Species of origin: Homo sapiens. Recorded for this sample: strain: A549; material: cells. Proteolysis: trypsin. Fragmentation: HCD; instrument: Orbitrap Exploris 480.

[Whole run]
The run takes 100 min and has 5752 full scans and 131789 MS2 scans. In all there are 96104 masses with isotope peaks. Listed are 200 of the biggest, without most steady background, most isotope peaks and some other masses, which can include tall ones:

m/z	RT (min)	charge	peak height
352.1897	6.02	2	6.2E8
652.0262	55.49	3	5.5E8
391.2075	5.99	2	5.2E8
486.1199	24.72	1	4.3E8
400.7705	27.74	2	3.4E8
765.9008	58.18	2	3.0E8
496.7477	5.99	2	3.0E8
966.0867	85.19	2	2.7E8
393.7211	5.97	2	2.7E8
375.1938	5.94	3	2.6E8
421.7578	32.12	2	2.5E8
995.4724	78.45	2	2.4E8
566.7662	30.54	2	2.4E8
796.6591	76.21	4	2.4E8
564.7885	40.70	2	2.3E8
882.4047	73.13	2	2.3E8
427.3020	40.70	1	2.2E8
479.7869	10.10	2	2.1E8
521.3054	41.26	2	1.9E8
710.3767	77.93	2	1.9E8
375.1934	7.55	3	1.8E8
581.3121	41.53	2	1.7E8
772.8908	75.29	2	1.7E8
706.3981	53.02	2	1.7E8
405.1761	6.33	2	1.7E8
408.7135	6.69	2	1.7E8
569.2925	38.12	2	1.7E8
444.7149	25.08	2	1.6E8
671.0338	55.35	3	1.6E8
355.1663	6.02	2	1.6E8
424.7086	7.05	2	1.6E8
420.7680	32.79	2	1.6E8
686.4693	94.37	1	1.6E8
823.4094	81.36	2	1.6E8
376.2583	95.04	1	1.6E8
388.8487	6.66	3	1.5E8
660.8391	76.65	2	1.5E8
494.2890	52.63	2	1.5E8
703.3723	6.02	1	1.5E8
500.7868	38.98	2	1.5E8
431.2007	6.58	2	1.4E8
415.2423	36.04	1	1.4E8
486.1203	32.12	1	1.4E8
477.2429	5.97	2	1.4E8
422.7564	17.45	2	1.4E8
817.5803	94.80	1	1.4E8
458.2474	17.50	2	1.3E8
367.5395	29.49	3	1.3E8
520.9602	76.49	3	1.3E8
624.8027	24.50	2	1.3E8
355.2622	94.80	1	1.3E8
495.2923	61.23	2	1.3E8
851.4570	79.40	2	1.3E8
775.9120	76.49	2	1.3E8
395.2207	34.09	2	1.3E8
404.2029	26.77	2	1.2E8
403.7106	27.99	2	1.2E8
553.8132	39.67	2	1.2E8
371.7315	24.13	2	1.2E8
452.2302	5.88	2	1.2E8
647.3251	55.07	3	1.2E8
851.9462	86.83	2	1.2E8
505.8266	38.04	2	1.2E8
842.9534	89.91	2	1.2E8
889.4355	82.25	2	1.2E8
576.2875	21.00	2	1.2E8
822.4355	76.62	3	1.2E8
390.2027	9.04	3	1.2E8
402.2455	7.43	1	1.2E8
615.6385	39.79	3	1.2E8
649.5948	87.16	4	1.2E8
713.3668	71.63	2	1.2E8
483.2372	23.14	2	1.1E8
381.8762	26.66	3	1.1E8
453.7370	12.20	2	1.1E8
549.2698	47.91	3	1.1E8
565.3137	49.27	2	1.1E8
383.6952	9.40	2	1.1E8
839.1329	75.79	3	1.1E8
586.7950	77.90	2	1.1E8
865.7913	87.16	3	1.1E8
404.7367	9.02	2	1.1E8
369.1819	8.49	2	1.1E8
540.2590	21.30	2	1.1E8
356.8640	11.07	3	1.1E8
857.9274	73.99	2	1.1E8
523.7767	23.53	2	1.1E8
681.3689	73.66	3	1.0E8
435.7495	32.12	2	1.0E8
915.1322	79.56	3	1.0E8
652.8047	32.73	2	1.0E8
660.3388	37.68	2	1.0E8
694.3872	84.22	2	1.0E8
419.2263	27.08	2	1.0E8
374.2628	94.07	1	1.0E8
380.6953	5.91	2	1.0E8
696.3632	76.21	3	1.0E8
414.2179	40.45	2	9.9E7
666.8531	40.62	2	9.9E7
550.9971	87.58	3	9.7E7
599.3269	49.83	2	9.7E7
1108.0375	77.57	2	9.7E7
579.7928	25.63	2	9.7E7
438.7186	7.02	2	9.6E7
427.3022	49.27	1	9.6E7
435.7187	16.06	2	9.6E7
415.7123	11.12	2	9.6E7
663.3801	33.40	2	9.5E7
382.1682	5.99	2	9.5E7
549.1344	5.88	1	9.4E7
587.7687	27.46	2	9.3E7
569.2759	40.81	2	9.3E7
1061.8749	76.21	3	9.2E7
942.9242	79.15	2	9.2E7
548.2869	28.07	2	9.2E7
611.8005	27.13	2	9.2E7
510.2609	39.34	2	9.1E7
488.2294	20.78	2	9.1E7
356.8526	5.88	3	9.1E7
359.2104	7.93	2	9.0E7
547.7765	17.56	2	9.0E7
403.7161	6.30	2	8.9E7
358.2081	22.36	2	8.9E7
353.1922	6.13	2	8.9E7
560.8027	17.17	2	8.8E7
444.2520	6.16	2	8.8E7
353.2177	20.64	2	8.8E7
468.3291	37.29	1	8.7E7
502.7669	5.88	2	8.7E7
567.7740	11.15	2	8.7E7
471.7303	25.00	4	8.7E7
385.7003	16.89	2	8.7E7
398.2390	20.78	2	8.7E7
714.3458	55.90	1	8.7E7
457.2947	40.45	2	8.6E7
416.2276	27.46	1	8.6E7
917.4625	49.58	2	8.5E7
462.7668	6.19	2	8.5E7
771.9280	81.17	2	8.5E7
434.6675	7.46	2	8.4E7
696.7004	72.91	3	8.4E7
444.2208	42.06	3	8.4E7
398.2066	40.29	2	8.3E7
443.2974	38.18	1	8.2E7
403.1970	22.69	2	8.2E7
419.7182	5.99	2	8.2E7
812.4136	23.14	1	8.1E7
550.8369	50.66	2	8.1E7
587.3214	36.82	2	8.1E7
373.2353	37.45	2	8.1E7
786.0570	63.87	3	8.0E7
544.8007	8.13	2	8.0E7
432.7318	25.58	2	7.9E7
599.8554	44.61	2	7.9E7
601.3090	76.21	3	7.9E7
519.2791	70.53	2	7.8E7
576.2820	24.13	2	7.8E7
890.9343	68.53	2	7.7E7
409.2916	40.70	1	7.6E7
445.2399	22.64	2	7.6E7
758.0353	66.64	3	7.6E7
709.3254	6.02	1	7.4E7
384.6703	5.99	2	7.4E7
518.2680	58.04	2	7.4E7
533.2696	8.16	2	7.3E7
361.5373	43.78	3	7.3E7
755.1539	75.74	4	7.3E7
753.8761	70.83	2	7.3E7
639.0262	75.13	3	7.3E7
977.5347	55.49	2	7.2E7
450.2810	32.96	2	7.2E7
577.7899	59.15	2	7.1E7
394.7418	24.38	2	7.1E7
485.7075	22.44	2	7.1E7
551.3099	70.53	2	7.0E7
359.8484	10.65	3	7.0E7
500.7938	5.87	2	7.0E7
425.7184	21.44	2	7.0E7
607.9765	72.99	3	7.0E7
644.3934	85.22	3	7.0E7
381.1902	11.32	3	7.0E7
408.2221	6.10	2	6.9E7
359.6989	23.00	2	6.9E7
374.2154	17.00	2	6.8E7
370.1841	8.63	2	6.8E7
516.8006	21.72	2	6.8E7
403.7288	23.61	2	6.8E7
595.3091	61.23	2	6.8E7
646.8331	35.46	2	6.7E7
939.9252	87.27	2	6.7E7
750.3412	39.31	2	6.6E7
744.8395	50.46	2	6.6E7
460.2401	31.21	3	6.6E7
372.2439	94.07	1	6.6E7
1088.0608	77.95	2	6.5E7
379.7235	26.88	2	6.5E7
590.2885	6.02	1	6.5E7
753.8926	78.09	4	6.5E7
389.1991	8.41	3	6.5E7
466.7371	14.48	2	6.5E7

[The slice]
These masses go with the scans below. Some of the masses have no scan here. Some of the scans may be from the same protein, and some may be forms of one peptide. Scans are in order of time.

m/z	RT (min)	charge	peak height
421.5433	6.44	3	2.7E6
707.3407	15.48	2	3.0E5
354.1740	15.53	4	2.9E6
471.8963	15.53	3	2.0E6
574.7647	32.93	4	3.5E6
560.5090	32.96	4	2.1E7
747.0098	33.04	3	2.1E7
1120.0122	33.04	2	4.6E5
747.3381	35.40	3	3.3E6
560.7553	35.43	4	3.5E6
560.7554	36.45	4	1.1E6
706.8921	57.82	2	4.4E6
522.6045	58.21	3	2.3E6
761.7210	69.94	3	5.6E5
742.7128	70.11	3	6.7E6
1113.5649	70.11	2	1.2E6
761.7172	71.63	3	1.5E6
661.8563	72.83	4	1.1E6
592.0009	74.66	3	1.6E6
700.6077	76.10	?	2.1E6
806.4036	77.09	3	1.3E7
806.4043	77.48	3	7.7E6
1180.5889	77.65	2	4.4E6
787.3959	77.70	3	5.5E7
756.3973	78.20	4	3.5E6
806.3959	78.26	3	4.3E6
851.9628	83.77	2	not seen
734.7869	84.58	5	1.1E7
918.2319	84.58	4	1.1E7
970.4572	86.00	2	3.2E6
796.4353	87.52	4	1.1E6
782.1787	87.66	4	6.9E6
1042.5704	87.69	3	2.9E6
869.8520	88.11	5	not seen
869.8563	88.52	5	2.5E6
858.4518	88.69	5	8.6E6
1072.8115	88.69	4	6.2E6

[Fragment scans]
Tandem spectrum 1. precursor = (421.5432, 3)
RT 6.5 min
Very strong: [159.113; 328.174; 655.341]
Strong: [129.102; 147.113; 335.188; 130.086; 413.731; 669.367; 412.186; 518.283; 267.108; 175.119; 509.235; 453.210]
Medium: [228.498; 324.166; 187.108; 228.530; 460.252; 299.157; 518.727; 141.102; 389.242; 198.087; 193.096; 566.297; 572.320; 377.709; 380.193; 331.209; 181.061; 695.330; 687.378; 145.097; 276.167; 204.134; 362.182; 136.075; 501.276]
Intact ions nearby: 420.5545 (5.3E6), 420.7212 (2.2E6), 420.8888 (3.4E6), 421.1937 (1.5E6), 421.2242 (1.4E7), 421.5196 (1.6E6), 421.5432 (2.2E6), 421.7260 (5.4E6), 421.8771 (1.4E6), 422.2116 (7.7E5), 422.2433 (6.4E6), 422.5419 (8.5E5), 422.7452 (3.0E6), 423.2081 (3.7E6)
Best hit: IIC[Carbamidomethyl]NTKDNER
Confidence: 0.60
Next best: none
From: Thioredoxin reductase 1, cytoplasmic (TXNRD1, Q16881), if the peptide is right
Interpreted peaks:
ion	m/z
y1	175.119
y8^2+	518.727
Probably co-isolated: SVHELEK (2+), giving y1 147.113, b2 187.108, b3 324.166, y3 389.242, b4 453.210, y4 518.283, b5 566.297, y5 655.341

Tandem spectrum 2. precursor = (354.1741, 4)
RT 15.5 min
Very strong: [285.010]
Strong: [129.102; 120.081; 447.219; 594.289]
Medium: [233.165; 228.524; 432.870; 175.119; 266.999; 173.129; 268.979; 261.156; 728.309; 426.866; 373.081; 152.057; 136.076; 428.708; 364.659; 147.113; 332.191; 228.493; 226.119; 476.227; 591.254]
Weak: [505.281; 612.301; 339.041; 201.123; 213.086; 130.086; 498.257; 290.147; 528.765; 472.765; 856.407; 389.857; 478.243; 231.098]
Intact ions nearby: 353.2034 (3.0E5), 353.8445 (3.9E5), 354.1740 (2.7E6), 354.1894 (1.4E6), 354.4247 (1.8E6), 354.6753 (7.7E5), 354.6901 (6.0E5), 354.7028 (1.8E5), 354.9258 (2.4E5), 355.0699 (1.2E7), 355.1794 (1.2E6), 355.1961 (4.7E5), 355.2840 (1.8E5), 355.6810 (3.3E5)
Best hit: VEETVKHDWDR
Confidence: 0.90
Next best: none
From: Thioredoxin reductase 1, cytoplasmic (TXNRD1, Q16881)
Interpreted peaks:
ion	m/z
y1	175.119
y2	290.147
y3	476.227
y4	591.254
y5	728.309
y5^2+	364.659
y6	856.407
y6^2+	428.708
y7^2+	478.243
y8^2+	528.765
a2	201.123

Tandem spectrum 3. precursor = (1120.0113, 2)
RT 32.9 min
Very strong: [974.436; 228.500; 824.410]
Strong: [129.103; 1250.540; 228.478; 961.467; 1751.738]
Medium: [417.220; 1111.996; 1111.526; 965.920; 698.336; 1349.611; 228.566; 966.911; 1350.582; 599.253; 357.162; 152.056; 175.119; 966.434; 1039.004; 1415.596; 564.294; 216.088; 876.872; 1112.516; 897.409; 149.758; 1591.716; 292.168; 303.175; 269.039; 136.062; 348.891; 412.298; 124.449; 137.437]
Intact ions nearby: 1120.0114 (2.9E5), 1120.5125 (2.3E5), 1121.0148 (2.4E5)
Best hit: YKPVC[Carbamidomethyl]NQVEC[Carbamidomethyl]HPYFNQR
Confidence: 0.99
Next best: none
From: Aldo-keto reductase family 1 member C1 (AKR1C1, Q04828) (or a close relative)
Interpreted peaks:
ion	m/z
y1	175.119
y2	303.175
y3	417.220
y4	564.294
y6	824.410
y7	961.467
y9	1250.540
y10	1349.611
y12	1591.716
y13	1751.738
y15^2+	974.436
b2	292.168
y15-NH3^2+	965.920
internal PVC[Carbamidomethyl]	357.162
internal PVC[Carbamidomethyl]NQV	698.336

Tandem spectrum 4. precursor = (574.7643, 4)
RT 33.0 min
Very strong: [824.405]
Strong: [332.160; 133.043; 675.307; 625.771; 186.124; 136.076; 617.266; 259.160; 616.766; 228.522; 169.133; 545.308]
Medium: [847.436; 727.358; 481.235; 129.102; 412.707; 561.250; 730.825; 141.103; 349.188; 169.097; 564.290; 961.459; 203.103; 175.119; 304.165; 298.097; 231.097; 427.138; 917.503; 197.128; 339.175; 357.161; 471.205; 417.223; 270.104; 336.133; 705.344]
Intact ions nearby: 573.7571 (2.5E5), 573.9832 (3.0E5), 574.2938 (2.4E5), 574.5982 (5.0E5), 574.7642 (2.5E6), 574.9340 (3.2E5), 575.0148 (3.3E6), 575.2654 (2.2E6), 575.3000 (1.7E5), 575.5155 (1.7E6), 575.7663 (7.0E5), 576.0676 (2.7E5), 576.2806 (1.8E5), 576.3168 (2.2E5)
Best hit: [Carbamidomethyl]-YKPVC[Carbamidomethyl]NQVEC[Carbamidomethyl]HPYFNQR
Confidence: 0.45
Next best: YK[Carbamidomethyl]PVC[Carbamidomethyl]NQVEC[Carbamidomethyl]HPYFNQR, probability 0.30
From: Aldo-keto reductase family 1 member C1 (AKR1C1, Q04828) (or a close relative), if the peptide is right
Interpreted peaks (top candidate):
ion	m/z
y1	175.119
y3	417.223
y4	564.290
y5	727.358
y6	824.405
y6^2+	412.707
y7	961.459
y7^2+	481.235
y8^2+	561.250
y9^2+	625.771
y10^2+	675.307
b2	349.188
b4	545.308
b5	705.344
y9-H2O^2+	616.766
y9-NH3^2+	617.266
y11-NH3^2+	730.825
b2-NH3	332.160
internal PV-CO	169.133
internal PV	197.128
internal C[Carbamidomethyl]H-CO	270.104
internal C[Carbamidomethyl]H	298.097
internal PVC[Carbamidomethyl]	357.161
internal EC[Carbamidomethyl]H	427.138
internal PVC[Carbamidomethyl]N	471.205
immonium C(cam)	133.043
immonium Y	136.076

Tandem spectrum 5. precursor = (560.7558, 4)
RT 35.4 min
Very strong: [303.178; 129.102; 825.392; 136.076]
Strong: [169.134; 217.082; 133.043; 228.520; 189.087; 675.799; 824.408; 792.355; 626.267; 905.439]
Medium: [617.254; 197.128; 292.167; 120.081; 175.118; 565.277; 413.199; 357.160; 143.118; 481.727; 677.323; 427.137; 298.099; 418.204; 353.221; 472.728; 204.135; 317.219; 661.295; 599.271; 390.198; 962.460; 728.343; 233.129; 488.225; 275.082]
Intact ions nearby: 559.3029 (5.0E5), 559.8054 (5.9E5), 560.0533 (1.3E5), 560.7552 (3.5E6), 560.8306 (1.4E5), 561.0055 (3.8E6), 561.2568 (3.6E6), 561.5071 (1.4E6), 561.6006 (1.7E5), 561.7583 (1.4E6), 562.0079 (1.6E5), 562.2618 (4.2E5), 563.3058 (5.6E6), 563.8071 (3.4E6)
Relative to scan 3, the neutral mass is about 0.99 Da heavier. Recurring here: that scan's b2, y1 and y2. Moved by the same mass: that scan's y3 to 418.204, y4 to 565.277, y6 to 825.392, y7 to 962.460.
Best hit: YKPVC[Carbamidomethyl]NQVEC[Carbamidomethyl]HPYFN[Deamidated]QR
Confidence: 0.98
Next best: none
From: Aldo-keto reductase family 1 member C1 (AKR1C1, Q04828) (or a close relative)
Interpreted peaks:
ion	m/z
y1	175.118
y2	303.178
y3	418.204
y4	565.277
y5	728.343
y6	825.392
y6^2+	413.199
y7	962.460
y7^2+	481.727
y9^2+	626.267
y10^2+	675.799
b2	292.167
y9-H2O^2+	617.254
internal PV-CO	169.134
internal PV	197.128
internal C[Carbamidomethyl]N	275.082
internal C[Carbamidomethyl]H	298.099
internal PVC[Carbamidomethyl]	357.160
immonium F	120.081
immonium C(cam)	133.043
immonium Y	136.076

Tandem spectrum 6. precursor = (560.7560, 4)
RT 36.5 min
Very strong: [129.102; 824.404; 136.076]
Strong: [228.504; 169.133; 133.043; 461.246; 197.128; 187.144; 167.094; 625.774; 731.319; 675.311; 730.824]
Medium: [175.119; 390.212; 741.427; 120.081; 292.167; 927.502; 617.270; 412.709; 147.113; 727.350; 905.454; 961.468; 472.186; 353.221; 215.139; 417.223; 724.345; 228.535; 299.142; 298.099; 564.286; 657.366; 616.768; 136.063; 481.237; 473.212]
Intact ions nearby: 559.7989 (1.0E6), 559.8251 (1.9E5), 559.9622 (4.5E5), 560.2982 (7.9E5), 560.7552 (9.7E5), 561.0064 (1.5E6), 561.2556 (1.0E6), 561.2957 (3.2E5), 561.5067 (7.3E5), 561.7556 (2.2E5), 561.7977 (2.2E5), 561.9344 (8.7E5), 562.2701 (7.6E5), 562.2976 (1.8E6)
Against scan 3, this peptide measures about 0.99 Da heavier. Shared peaks include that scan's b2, y1, y3, y4, y6 and y7.
Best hit: YKPVC[Carbamidomethyl]N[Deamidated]QVEC[Carbamidomethyl]HPYFNQR
Confidence: 0.65
Next best: YKPVC[Carbamidomethyl]NQ[Deamidated]VEC[Carbamidomethyl]HPYFNQR, probability 0.20; YKPVC[Carbamidomethyl]NQVEC[Carbamidomethyl]HPYFNQR as its M+1 isotope, probability 0.10
From: Aldo-keto reductase family 1 member C1 (AKR1C1, Q04828) (or a close relative)
Interpreted peaks (top candidate):
ion	m/z
y1	175.119
y3	417.223
y4	564.286
y5	727.350
y6	824.404
y6^2+	412.709
y7	961.468
y7^2+	481.237
y9^2+	625.774
y10^2+	675.311
b2	292.167
y9-H2O^2+	616.768
y9-NH3^2+	617.270
y11-NH3^2+	730.824
internal PV-CO	169.133
internal PV	197.128
internal C[Carbamidomethyl]H	298.099
internal PVC[Carbamidomethyl]N[Deamidated]	472.186
immonium F	120.081
immonium C(cam)	133.043
immonium Y	136.076

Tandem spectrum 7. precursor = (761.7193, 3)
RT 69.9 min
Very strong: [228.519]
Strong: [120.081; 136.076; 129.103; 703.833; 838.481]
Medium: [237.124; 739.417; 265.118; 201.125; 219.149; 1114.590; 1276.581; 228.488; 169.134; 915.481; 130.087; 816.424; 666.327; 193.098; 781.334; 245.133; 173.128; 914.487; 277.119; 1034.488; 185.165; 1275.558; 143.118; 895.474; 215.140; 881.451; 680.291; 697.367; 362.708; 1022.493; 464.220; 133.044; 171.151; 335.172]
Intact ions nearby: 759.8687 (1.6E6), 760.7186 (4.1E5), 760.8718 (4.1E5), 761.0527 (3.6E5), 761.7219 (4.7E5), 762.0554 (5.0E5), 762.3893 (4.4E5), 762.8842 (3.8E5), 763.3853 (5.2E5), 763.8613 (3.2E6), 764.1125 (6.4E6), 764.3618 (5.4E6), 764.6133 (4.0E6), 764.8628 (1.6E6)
Best hit: IRQNVQVFEFQLTSEEM[Carbamidomethyl]K
Confidence: 0.35
Next best: none
From: Aldo-keto reductase family 1 member C1 (AKR1C1, Q04828) (or a close relative), if the peptide is right
Interpreted peaks:
ion	m/z
y2	335.172
y3	464.220
y5	680.291
y6	781.334
y8	1022.493
b6	739.417
b7	838.481
b9	1114.590
y1-H2O	129.103
y1-NH3	130.087
immonium F	120.081

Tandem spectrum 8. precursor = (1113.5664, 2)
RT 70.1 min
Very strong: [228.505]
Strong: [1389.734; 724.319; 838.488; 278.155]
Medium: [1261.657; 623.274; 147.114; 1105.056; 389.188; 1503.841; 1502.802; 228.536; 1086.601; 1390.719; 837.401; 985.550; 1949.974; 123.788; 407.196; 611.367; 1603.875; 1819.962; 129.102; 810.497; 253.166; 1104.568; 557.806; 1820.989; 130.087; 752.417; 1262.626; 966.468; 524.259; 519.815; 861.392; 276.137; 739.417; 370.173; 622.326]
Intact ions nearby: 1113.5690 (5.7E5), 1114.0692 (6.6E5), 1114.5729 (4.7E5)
Best hit: IRQNVQVFEFQLTSEEMK
Confidence: 0.99
Next best: none
From: Aldo-keto reductase family 1 member C1 (AKR1C1, Q04828) (or a close relative)
Interpreted peaks:
ion	m/z
y1	147.114
y2	278.155
y3	407.196
y5	623.274
y6	724.319
y7	837.401
b5	611.367
b6	739.417
b7	838.488
b8	985.550
b9^2+	557.806
b10	1261.657
b11	1389.734
b12	1502.802
b13	1603.875
b15	1819.962
y1-H2O	129.102
y1-NH3	130.087
y3-H2O	389.188
b2-NH3	253.166
b10-H2O^2+	622.326
b16-NH3^2+	966.468
a7	810.497
precursor-H2O^2+	1104.568
precursor-NH3^2+	1105.056
internal FQ	276.137

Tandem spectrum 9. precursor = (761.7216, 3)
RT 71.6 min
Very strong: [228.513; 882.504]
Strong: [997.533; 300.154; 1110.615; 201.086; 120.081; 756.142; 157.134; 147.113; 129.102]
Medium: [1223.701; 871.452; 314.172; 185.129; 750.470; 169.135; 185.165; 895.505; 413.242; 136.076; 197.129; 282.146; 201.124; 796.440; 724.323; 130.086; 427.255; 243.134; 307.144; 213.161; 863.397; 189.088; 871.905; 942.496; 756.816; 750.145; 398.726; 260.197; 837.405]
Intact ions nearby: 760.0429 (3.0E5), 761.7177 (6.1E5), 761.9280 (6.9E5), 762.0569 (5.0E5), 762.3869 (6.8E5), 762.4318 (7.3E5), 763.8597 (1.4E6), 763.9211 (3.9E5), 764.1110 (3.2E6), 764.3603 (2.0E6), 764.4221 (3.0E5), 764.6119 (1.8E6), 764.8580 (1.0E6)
Best hit: AIELLQEFSDQHPENAAEIK as its M+1 isotope
Confidence: 0.90
Next best: none
Interpreted peaks:
ion	m/z
y1	147.113
y2	260.197
y8	871.452
y15^2+	871.905
b2	185.129
b3	314.172
b4	427.255
y1-H2O	129.102
y1-NH3	130.086
y15-NH3^2+	863.397
a2	157.134
immonium F	120.081

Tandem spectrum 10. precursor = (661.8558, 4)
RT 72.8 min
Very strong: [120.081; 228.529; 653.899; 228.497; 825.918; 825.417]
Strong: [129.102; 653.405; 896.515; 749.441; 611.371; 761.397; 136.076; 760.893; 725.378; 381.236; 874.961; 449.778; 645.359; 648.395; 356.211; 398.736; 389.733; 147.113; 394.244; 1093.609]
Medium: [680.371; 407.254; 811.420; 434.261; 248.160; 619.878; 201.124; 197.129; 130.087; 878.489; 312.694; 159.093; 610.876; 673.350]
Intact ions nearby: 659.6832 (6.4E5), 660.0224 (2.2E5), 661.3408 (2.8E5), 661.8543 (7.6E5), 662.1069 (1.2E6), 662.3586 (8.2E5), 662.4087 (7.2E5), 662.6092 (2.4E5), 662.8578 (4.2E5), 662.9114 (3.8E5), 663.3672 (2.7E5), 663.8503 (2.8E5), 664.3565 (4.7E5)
Best hit: KQLDSTIGIHPVC[Carbamidomethyl]AEVFTTLSVTK
Confidence: 0.99
Next best: none
From: Thioredoxin reductase 1, cytoplasmic (TXNRD1, Q16881)
Interpreted peaks:
ion	m/z
y1	147.113
y2	248.160
y4	434.261
y6	648.395
y7	749.441
y8	896.515
b6	673.350
b10	1093.609
b12^2+	645.359
b13^2+	725.378
b14^2+	760.893
b15^2+	825.417
b16^2+	874.961
y1-H2O	129.102
y1-NH3	130.087
y8-H2O	878.489
b2-H2O^2+	120.081
b14^2+ M+1	761.397
b15^2+ M+1	825.918

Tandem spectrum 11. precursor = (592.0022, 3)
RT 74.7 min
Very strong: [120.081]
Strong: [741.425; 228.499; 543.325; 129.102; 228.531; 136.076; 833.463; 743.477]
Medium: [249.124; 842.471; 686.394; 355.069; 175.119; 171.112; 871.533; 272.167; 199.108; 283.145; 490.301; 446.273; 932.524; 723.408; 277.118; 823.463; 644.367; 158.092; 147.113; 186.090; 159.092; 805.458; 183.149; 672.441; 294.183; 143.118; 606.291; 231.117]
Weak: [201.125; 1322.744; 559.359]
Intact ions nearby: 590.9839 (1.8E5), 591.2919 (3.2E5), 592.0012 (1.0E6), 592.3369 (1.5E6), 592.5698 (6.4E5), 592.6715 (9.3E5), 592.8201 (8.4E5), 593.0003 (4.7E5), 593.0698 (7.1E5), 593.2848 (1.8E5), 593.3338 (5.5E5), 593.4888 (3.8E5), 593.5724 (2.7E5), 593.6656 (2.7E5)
Best hit: KVMVLDFVTPTPLGTR
Confidence: 0.99
Next best: none
From: Thioredoxin reductase 1, cytoplasmic (TXNRD1, Q16881)
Interpreted peaks:
ion	m/z
y1	175.119
y4	446.273
y5	543.325
y5^2+	272.167
y6	644.367
y7	741.425
y8	842.471
y15^2+	823.463
b6	686.394
b7	833.463
b8	932.524
y1-NH3	158.092
y7-H2O	723.408
a7	805.458
internal LG-CO	143.118
internal LG	171.112
internal TP	199.108
internal VT	201.125
internal VM	231.117
immonium F	120.081

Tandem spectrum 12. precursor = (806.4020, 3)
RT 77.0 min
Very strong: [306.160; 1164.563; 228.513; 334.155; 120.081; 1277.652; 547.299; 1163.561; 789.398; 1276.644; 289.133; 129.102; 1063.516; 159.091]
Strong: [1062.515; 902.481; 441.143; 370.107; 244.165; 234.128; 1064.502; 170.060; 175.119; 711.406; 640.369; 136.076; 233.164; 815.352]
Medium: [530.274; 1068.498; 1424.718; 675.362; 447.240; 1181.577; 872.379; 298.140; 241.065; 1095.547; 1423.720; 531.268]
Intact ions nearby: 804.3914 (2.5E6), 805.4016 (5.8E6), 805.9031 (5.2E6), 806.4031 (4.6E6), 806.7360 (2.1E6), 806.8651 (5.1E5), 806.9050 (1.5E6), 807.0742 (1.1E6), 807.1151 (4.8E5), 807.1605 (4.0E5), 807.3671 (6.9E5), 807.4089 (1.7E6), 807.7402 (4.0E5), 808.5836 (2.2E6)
Best hit: LNDGHFM[Carbamidomethyl]PVLGFGTYAPAEVPK
Confidence: 0.20
Next best: LNDGH[Carbamidomethyl]FMPVLGFGTYAPAEVPK, probability 0.10; LND[Carbamidomethyl]GHFMPVLGFGTYAPAEVPK, probability 0.05
From: Aldo-keto reductase family 1 member C1 (AKR1C1, Q04828) (or a close relative), if the peptide is right
Interpreted peaks (top candidate):
ion	m/z
y2	244.165
y6	640.369
y7	711.406
y13^2+	675.362
y20^2+	1095.547
b7	872.379
b9	1068.498
b10	1181.577
y1-H2O	129.102
b10-H2O	1163.561
b10-NH3	1164.563
internal PAE	298.140
immonium F	120.081
immonium Y	136.076

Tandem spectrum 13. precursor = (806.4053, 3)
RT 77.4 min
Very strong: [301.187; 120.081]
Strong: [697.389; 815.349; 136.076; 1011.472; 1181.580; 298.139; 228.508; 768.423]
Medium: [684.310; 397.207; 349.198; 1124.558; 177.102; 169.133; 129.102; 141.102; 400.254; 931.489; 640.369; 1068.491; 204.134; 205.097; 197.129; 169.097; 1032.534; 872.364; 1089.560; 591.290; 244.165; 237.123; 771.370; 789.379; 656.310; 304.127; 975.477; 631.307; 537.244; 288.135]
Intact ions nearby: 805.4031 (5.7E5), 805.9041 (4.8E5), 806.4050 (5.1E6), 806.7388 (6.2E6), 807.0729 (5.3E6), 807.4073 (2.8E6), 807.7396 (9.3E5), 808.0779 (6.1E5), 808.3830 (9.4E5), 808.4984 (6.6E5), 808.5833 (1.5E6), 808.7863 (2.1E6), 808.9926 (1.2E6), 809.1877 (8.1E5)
Best hit: no reliable match

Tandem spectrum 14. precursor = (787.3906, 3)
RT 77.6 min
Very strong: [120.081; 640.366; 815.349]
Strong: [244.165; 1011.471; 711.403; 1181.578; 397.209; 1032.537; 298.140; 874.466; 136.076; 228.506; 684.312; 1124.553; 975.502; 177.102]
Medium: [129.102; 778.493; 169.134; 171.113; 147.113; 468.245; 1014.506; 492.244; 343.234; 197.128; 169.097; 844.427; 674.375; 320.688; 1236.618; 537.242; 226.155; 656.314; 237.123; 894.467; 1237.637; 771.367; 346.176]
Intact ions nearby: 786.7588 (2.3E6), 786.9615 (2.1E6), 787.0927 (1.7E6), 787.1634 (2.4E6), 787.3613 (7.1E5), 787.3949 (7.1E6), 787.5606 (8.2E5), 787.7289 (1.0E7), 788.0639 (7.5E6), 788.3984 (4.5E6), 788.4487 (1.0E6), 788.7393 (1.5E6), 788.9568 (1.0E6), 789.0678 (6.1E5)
Best hit: LNDGHFMPVLGFGTYAPAEVPK
Confidence: 0.90
Next best: none
From: Aldo-keto reductase family 1 member C1 (AKR1C1, Q04828) (or a close relative)
Interpreted peaks:
ion	m/z
y1	147.113
y2	244.165
y3	343.234
y6	640.366
y6^2+	320.688
y7	711.403
y8	874.466
y10	1032.537
y12	1236.618
b5	537.242
b6	684.312
b7	815.349
b9	1011.471
b10	1124.553
b11	1181.578
y1-H2O	129.102
y2-H2O	226.155
b12-NH3^2+	656.314
internal AP	169.097
internal PV-CO	169.134
internal LG	171.113
internal PV	197.128
internal PAE	298.140
internal PAEV	397.209
immonium F	120.081
immonium Y	136.076

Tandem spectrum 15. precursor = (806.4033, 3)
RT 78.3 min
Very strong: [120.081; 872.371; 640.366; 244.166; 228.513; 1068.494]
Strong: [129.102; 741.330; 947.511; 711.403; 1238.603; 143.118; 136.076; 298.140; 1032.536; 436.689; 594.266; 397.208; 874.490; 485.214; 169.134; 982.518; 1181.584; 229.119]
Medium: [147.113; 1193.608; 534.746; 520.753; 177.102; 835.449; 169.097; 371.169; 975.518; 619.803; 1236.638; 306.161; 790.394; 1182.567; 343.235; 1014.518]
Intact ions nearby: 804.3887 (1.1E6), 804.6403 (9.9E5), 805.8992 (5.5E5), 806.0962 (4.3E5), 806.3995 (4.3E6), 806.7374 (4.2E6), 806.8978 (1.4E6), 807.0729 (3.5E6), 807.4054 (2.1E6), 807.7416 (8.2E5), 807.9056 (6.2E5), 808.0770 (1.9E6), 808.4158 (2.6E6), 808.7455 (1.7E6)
Best hit: [Carbamidomethyl]-LNDGHFMPVLGFGTYAPAEVPK
Confidence: 0.35
Next best: LNDGH[Carbamidomethyl]FMPVLGFGTYAPAEVPK, probability 0.20; LND[Carbamidomethyl]GHFMPVLGFGTYAPAEVPK, probability 0.15
From: Aldo-keto reductase family 1 member C1 (AKR1C1, Q04828) (or a close relative), if the peptide is right
Interpreted peaks (top candidate):
ion	m/z
y1	147.113
y2	244.166
y3	343.235
y6	640.366
y7	711.403
y9	975.518
y10	1032.536
y12	1236.638
b5	594.266
b6	741.330
b6^2+	371.169
b7	872.371
b7^2+	436.689
b8^2+	485.214
b9	1068.494
b9^2+	534.746
b10	1181.584
b11	1238.603
b11^2+	619.803
y1-H2O	129.102
y10-H2O	1014.518
a1	143.118
internal AP	169.097
internal EV	229.119
internal PAE	298.140
internal PAEV	397.208
immonium F	120.081
immonium Y	136.076

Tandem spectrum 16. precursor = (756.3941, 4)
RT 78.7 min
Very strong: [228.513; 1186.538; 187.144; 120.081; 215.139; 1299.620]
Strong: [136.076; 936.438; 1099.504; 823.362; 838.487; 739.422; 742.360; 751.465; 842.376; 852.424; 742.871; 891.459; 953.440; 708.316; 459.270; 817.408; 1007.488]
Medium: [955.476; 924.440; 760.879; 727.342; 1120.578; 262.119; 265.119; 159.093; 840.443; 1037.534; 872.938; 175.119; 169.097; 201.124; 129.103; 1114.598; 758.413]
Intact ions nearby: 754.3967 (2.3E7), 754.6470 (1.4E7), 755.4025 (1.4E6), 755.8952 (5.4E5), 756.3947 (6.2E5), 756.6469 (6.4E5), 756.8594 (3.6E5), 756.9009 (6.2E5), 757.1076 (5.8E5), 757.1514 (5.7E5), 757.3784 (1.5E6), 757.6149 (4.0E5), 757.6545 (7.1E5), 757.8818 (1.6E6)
Best hit: IRQNVQVFEFQLTSEEM[Carbamidomethyl]KAIDGLNR
Confidence: 0.15
Next best: IRQNVQVFEFQLTSEEMK[Carbamidomethyl]AIDGLNR, probability 0.15
From: Aldo-keto reductase family 1 member C1 (AKR1C1, Q04828) (or a close relative), if the peptide is right
Interpreted peaks (top candidate):
ion	m/z
y1	175.119
y4	459.270
y7	758.413
y13^2+	760.879
y14^2+	817.408
b6	739.422
b7	838.487
b9	1114.598
y15-NH3^2+	872.938
immonium F	120.081

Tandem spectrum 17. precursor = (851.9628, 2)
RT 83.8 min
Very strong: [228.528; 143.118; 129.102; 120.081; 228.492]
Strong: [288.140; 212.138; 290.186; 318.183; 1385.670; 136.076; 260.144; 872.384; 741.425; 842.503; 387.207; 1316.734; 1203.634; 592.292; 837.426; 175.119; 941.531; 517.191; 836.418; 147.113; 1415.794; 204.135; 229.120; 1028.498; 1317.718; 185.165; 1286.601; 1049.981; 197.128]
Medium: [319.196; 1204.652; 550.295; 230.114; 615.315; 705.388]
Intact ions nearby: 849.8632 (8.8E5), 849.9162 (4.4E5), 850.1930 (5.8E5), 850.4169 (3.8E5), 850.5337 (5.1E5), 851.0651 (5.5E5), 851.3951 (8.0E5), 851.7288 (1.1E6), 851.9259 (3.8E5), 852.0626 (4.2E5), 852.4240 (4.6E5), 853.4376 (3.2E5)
Relative to scan 11, the neutral mass is about 71.07 Da lighter. The peaks in common include that scan's y1 and y7. Shifted by that mass: scan 11's b6 to 615.315 (b5 here).
Best hit: VM[Carbamidomethyl]VLDFVTPTPLGTR
Confidence: 0.50
Next best: [Carbamidomethyl]-VMVLDFVTPTPLGTR, probability 0.20
From: Thioredoxin reductase 1, cytoplasmic (TXNRD1, Q16881), if the peptide is right
Interpreted peaks (top candidate):
ion	m/z
y1	175.119
y7	741.425
y9	941.531
y11	1203.634
y12	1316.734
y13	1415.794
b2	288.140
b3	387.207
b5	615.315
a2	260.144
immonium F	120.081

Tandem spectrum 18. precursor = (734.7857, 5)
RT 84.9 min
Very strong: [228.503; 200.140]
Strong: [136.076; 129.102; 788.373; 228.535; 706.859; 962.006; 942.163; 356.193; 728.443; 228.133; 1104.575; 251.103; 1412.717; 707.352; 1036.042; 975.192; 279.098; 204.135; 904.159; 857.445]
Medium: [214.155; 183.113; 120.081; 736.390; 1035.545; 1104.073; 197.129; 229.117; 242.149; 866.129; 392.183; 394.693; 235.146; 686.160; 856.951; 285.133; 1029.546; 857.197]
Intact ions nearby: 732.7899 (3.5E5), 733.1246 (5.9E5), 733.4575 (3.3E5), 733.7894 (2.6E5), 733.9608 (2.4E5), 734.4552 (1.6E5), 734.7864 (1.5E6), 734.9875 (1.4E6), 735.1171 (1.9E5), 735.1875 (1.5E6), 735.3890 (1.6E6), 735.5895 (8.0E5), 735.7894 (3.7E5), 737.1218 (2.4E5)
Best hit: NLQLDYVDLYLIHFPVSVKPGEEVIPKDEN[Deamidated]GK
Confidence: 0.85
Next best: none
From: Aldo-keto reductase family 1 member C1 (AKR1C1, Q04828) (or a close relative)
Interpreted peaks:
ion	m/z
y2	204.135
y7	788.373
y7^2+	394.693
y13	1412.717
y13^2+	706.859
y18^2+	962.006
y19^2+	1035.545
y20^2+	1104.073
y20^3+	736.390
y23^3+	866.129
y25^3+	942.163
y26^3+	975.192
y27^3+	1029.546
b2	228.133
b3	356.193
y1-H2O	129.102
a2	200.140
internal PV	197.129
internal LQ-CO	214.155
internal LD	229.117
internal LQ	242.149
internal DY-CO	251.103
internal DY	279.098
internal HF	285.133
internal LDY	392.183
immonium F	120.081
immonium Y	136.076
y19^2+ M+1	1036.042
y20^2+ M+1	1104.575

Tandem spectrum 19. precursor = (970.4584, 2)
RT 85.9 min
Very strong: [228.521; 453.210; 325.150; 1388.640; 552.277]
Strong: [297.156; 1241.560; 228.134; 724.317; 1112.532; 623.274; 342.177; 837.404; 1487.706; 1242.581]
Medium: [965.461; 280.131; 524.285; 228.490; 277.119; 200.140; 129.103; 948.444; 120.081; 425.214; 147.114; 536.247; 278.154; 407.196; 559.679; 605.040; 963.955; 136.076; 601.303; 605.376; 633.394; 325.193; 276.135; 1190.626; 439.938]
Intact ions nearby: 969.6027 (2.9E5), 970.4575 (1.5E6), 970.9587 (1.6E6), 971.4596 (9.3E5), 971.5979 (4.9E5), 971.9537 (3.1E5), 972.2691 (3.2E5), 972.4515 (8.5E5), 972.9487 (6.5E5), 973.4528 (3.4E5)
Compared with scan 8, this peptide measures about 286.22 Da lighter. The peaks in common include scan 8's y1, y2, y3, y5, y6 and y7. Moved by the same mass: that scan's b5 to 325.150 (b3 here), b6 to 453.210 (b4 here), b7 to 552.277 (b5 here).
Best hit: [Gln->pyro-Glu]-QNVQVFEFQLTSEEMK
Confidence: 0.99
Next best: none
From: Aldo-keto reductase family 1 member C1 (AKR1C1, Q04828) (or a close relative)
Interpreted peaks:
ion	m/z
y1	147.114
y2	278.154
y3	407.196
y5	623.274
y6	724.317
y7	837.404
y8	965.461
y9	1112.532
y10	1241.560
y11	1388.640
y12	1487.706
b3	325.150
b4	453.210
b5	552.277
y1-H2O	129.103
y8-NH3	948.444
a3	297.156
a4	425.214
a5	524.285
internal VQ-CO	200.140
internal VQ	228.134
internal FQ	276.135
internal FE	277.119
internal NVQ	342.177
immonium F	120.081

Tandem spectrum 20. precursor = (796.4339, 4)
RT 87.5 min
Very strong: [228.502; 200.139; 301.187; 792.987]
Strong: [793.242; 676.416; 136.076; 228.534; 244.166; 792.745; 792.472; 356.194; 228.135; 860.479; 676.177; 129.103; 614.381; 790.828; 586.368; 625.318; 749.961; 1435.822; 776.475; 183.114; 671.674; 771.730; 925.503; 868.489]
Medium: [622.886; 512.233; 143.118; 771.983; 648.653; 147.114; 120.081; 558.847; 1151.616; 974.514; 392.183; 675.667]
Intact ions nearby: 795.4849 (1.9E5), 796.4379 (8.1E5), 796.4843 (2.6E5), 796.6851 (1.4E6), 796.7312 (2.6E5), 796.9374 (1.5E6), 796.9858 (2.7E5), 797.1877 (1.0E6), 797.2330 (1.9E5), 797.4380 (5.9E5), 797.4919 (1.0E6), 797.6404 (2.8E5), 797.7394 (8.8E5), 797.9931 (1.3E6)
Best hit: NLQLDYVDLYLIHFPVSVKPGE[Carbamidomethyl]EVIPK
Confidence: 0.15
Next best: NLQLDYVDLYLIHFPVSVKPGEE[Carbamidomethyl]VIPK, probability 0.10; NLQLDYVDLYLIHFPVSVK[Carbamidomethyl]PGEEVIPK, probability 0.10
From: Aldo-keto reductase family 1 member C1 (AKR1C1, Q04828) (or a close relative), if the peptide is right
Interpreted peaks (top candidate):
ion	m/z
y1	147.114
y2	244.166
y8	925.503
y13	1435.822
y15^2+	860.479
b2	228.135
b3	356.194
y1-H2O	129.103
a2	200.139
internal LDY	392.183
immonium F	120.081
immonium Y	136.076

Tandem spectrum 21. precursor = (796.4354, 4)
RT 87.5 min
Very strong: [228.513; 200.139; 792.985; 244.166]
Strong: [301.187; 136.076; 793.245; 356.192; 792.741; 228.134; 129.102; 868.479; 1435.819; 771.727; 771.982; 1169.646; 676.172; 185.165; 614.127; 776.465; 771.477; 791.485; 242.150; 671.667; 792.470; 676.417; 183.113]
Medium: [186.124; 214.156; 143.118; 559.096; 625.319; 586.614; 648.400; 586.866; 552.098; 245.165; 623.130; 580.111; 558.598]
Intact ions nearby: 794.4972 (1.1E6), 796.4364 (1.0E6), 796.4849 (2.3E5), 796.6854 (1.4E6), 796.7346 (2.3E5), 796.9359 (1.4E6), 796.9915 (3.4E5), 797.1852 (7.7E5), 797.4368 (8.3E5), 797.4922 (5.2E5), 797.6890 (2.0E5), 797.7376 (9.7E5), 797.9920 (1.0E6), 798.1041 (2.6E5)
Best hit: NLQLDYVDLYLIHFPVSVK[Carbamidomethyl]PGEEVIPK
Confidence: 0.35
Next best: none
From: Aldo-keto reductase family 1 member C1 (AKR1C1, Q04828) (or a close relative), if the peptide is right
Interpreted peaks:
ion	m/z
y2	244.166
y8	868.479
y13	1435.819
b2	228.134
b3	356.192
y1-H2O	129.102
a2	200.139
internal PGEEVI	625.319
immonium Y	136.076

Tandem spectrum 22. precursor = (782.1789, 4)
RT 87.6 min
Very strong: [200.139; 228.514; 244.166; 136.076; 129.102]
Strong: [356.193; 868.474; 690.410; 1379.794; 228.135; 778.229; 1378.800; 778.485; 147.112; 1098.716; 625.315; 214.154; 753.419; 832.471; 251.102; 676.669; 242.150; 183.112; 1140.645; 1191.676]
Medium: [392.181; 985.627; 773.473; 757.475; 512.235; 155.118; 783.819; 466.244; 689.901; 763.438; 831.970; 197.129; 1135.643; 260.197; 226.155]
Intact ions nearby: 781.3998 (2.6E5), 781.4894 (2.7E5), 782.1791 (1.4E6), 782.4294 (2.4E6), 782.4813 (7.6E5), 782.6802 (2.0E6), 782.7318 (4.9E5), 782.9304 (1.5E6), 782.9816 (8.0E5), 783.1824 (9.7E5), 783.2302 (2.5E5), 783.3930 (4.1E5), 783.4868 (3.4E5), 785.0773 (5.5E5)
Compared with scan 18, the neutral mass is about 544.21 Da lighter. Recurring here: that scan's b2 and b3. Shifted by that mass, divided by the ion's charge: that scan's y7 to 244.166 (y2 here), y18^2+ to 689.901 (y13^2+ here), y19^2+ to 763.438 (y14^2+ here), y20^2+ to 831.970 (y15^2+ here).
Best hit: NLQLDYVDLYLIHFPVSVKPGEEVIPK
Confidence: 0.90
Next best: none
From: Aldo-keto reductase family 1 member C1 (AKR1C1, Q04828) (or a close relative)
Interpreted peaks:
ion	m/z
y1	147.112
y2	244.166
y8	868.474
y13	1378.800
y13^2+	689.901
y14^2+	763.438
y15^2+	831.970
y20^2+	1140.645
b2	228.135
b3	356.193
b19^3+	753.419
y1-H2O	129.102
y2-H2O	226.155
a2	200.139
internal PV	197.129
internal LQ-CO	214.154
internal LQ	242.150
internal LDY	392.181
internal PGEEV	512.235
immonium Y	136.076
y15^2+ M+1	832.471
y13 M+1	1379.794

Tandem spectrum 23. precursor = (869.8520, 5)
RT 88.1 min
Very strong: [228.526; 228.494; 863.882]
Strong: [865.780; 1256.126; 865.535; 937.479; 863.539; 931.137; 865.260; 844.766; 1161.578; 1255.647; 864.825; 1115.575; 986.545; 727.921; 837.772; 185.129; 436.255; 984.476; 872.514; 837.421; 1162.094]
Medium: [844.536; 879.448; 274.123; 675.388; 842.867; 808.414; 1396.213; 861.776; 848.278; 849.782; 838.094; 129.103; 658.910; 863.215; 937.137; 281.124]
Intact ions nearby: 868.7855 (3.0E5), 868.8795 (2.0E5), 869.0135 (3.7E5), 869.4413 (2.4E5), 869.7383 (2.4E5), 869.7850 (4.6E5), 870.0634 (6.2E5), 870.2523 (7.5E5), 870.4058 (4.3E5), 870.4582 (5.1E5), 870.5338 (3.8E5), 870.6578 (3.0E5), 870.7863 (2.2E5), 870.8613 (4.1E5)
Best hit: unknown

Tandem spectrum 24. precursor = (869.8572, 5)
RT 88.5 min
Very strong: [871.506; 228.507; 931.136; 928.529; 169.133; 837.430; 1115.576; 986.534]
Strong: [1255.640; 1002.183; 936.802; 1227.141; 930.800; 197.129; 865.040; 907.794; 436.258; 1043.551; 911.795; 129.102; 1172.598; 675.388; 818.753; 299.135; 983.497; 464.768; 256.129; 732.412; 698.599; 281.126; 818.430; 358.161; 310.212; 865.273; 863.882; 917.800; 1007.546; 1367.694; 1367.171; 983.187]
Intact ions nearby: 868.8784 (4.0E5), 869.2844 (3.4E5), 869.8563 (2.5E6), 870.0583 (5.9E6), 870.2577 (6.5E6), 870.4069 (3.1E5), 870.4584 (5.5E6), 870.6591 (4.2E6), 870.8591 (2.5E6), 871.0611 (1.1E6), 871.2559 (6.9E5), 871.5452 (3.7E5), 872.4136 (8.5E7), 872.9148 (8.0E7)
Best hit: unidentified

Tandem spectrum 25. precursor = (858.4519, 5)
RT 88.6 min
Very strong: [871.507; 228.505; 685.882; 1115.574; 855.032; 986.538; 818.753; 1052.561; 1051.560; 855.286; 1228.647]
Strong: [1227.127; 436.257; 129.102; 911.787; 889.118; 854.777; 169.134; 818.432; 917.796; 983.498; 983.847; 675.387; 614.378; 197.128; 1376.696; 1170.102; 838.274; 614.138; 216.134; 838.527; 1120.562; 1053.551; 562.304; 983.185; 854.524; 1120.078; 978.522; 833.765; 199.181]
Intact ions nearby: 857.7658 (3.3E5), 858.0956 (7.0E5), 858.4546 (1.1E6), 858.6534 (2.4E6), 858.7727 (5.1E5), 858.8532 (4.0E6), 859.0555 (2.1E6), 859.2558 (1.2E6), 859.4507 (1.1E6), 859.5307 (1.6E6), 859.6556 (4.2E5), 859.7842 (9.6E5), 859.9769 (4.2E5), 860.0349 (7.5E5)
Best hit: SKDIVLVAYSALGSHREEPWVDPNSPVLLEDPVLC[Carbamidomethyl]ALAK
Confidence: 0.90
Next best: none
From: Aldo-keto reductase family 1 member C1 (AKR1C1, Q04828) (or a close relative)
Interpreted peaks:
ion	m/z
y5	562.304
y6	675.387
y8	871.507
y8^2+	436.257
y9	986.538
y10	1115.574
y11	1228.647
b2	216.134
b18^2+	978.522
b20^2+	1120.078
b22^2+	1227.127
b22^3+	818.432
b25^3+	917.796
y1-H2O	129.102
internal PV-CO	169.134
internal PV	197.128

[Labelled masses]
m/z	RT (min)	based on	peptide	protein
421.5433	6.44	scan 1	IIC[Carbamidomethyl]NTKDNER (uncertain)	TXNRD1, if the peptide is right
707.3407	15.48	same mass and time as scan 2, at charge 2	VEETVKHDWDR	TXNRD1
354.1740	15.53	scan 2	VEETVKHDWDR	TXNRD1
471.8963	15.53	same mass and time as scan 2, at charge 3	VEETVKHDWDR	TXNRD1
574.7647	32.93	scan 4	[Carbamidomethyl]-YKPVC[Carbamidomethyl]NQVEC[Carbamidomethyl]HPYFNQR (only a guess)	AKR1C1 (or a close relative), if the peptide is right
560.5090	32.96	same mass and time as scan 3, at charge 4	YKPVC[Carbamidomethyl]NQVEC[Carbamidomethyl]HPYFNQR	AKR1C1 (or a close relative)
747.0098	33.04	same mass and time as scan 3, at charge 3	YKPVC[Carbamidomethyl]NQVEC[Carbamidomethyl]HPYFNQR	AKR1C1 (or a close relative)
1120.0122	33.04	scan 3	YKPVC[Carbamidomethyl]NQVEC[Carbamidomethyl]HPYFNQR	AKR1C1 (or a close relative)
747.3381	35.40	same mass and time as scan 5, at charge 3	YKPVC[Carbamidomethyl]NQVEC[Carbamidomethyl]HPYFN[Deamidated]QR	AKR1C1 (or a close relative)
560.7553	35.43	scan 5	YKPVC[Carbamidomethyl]NQVEC[Carbamidomethyl]HPYFN[Deamidated]QR	AKR1C1 (or a close relative)
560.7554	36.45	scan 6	YKPVC[Carbamidomethyl]N[Deamidated]QVEC[Carbamidomethyl]HPYFNQR (modification uncertain)	AKR1C1 (or a close relative)
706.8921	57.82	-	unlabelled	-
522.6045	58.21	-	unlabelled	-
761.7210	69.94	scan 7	IRQNVQVFEFQLTSEEM[Carbamidomethyl]K (only a guess)	AKR1C1 (or a close relative), if the peptide is right
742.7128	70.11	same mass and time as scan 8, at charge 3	IRQNVQVFEFQLTSEEMK	AKR1C1 (or a close relative)
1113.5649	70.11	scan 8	IRQNVQVFEFQLTSEEMK	AKR1C1 (or a close relative)
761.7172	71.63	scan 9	AIELLQEFSDQHPENAAEIK as its M+1 isotope	-
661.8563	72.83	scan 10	KQLDSTIGIHPVC[Carbamidomethyl]AEVFTTLSVTK	TXNRD1
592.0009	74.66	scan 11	KVMVLDFVTPTPLGTR	TXNRD1
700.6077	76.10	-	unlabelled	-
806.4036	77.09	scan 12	LNDGHFM[Carbamidomethyl]PVLGFGTYAPAEVPK (only a guess)	AKR1C1 (or a close relative), if the peptide is right
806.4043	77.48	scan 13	unlabelled	-
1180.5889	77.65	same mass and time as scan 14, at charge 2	LNDGHFMPVLGFGTYAPAEVPK	AKR1C1 (or a close relative)
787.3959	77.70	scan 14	LNDGHFMPVLGFGTYAPAEVPK	AKR1C1 (or a close relative)
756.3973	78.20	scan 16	IRQNVQVFEFQLTSEEM[Carbamidomethyl]KAIDGLNR (only a guess)	AKR1C1 (or a close relative), if the peptide is right
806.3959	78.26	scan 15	[Carbamidomethyl]-LNDGHFMPVLGFGTYAPAEVPK (only a guess)	AKR1C1 (or a close relative), if the peptide is right
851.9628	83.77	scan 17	VM[Carbamidomethyl]VLDFVTPTPLGTR (uncertain)	TXNRD1, if the peptide is right
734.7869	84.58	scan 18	NLQLDYVDLYLIHFPVSVKPGEEVIPKDEN[Deamidated]GK	AKR1C1 (or a close relative)
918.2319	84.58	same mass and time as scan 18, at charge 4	NLQLDYVDLYLIHFPVSVKPGEEVIPKDEN[Deamidated]GK	AKR1C1 (or a close relative)
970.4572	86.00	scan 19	[Gln->pyro-Glu]-QNVQVFEFQLTSEEMK	AKR1C1 (or a close relative)
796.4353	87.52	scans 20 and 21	NLQLDYVDLYLIHFPVSVK[Carbamidomethyl]PGEEVIPK (only a guess)	AKR1C1 (or a close relative), if the peptide is right
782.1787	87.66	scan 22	NLQLDYVDLYLIHFPVSVKPGEEVIPK	AKR1C1 (or a close relative)
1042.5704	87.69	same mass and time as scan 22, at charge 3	NLQLDYVDLYLIHFPVSVKPGEEVIPK	AKR1C1 (or a close relative)
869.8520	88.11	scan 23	unlabelled	-
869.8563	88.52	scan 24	unlabelled	-
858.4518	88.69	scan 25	SKDIVLVAYSALGSHREEPWVDPNSPVLLEDPVLC[Carbamidomethyl]ALAK	AKR1C1 (or a close relative)
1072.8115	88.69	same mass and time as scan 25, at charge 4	SKDIVLVAYSALGSHREEPWVDPNSPVLLEDPVLC[Carbamidomethyl]ALAK	AKR1C1 (or a close relative)

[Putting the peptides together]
- Scans 2, 10 and 11: 3 peptides of Thioredoxin reductase 1, cytoplasmic (TXNRD1, Q16881). These scans cover residues 187-202, 240-250 and 613-636 of its 649 residues. Scans 1 and 17 may belong here too.
- Scans 3, 5, 6, 8, 14, 18, 19, 22 and 25: 7 peptides of Aldo-keto reductase family 1 member C1 (AKR1C1, Q04828). These scans cover residues 10-31, 105-136, 184-200, 208-246 and 277-294 of its 323 residues. Each could also come from a close relative. Scans 4, 7, 12, 15, 16, 20 and 21 may belong here too.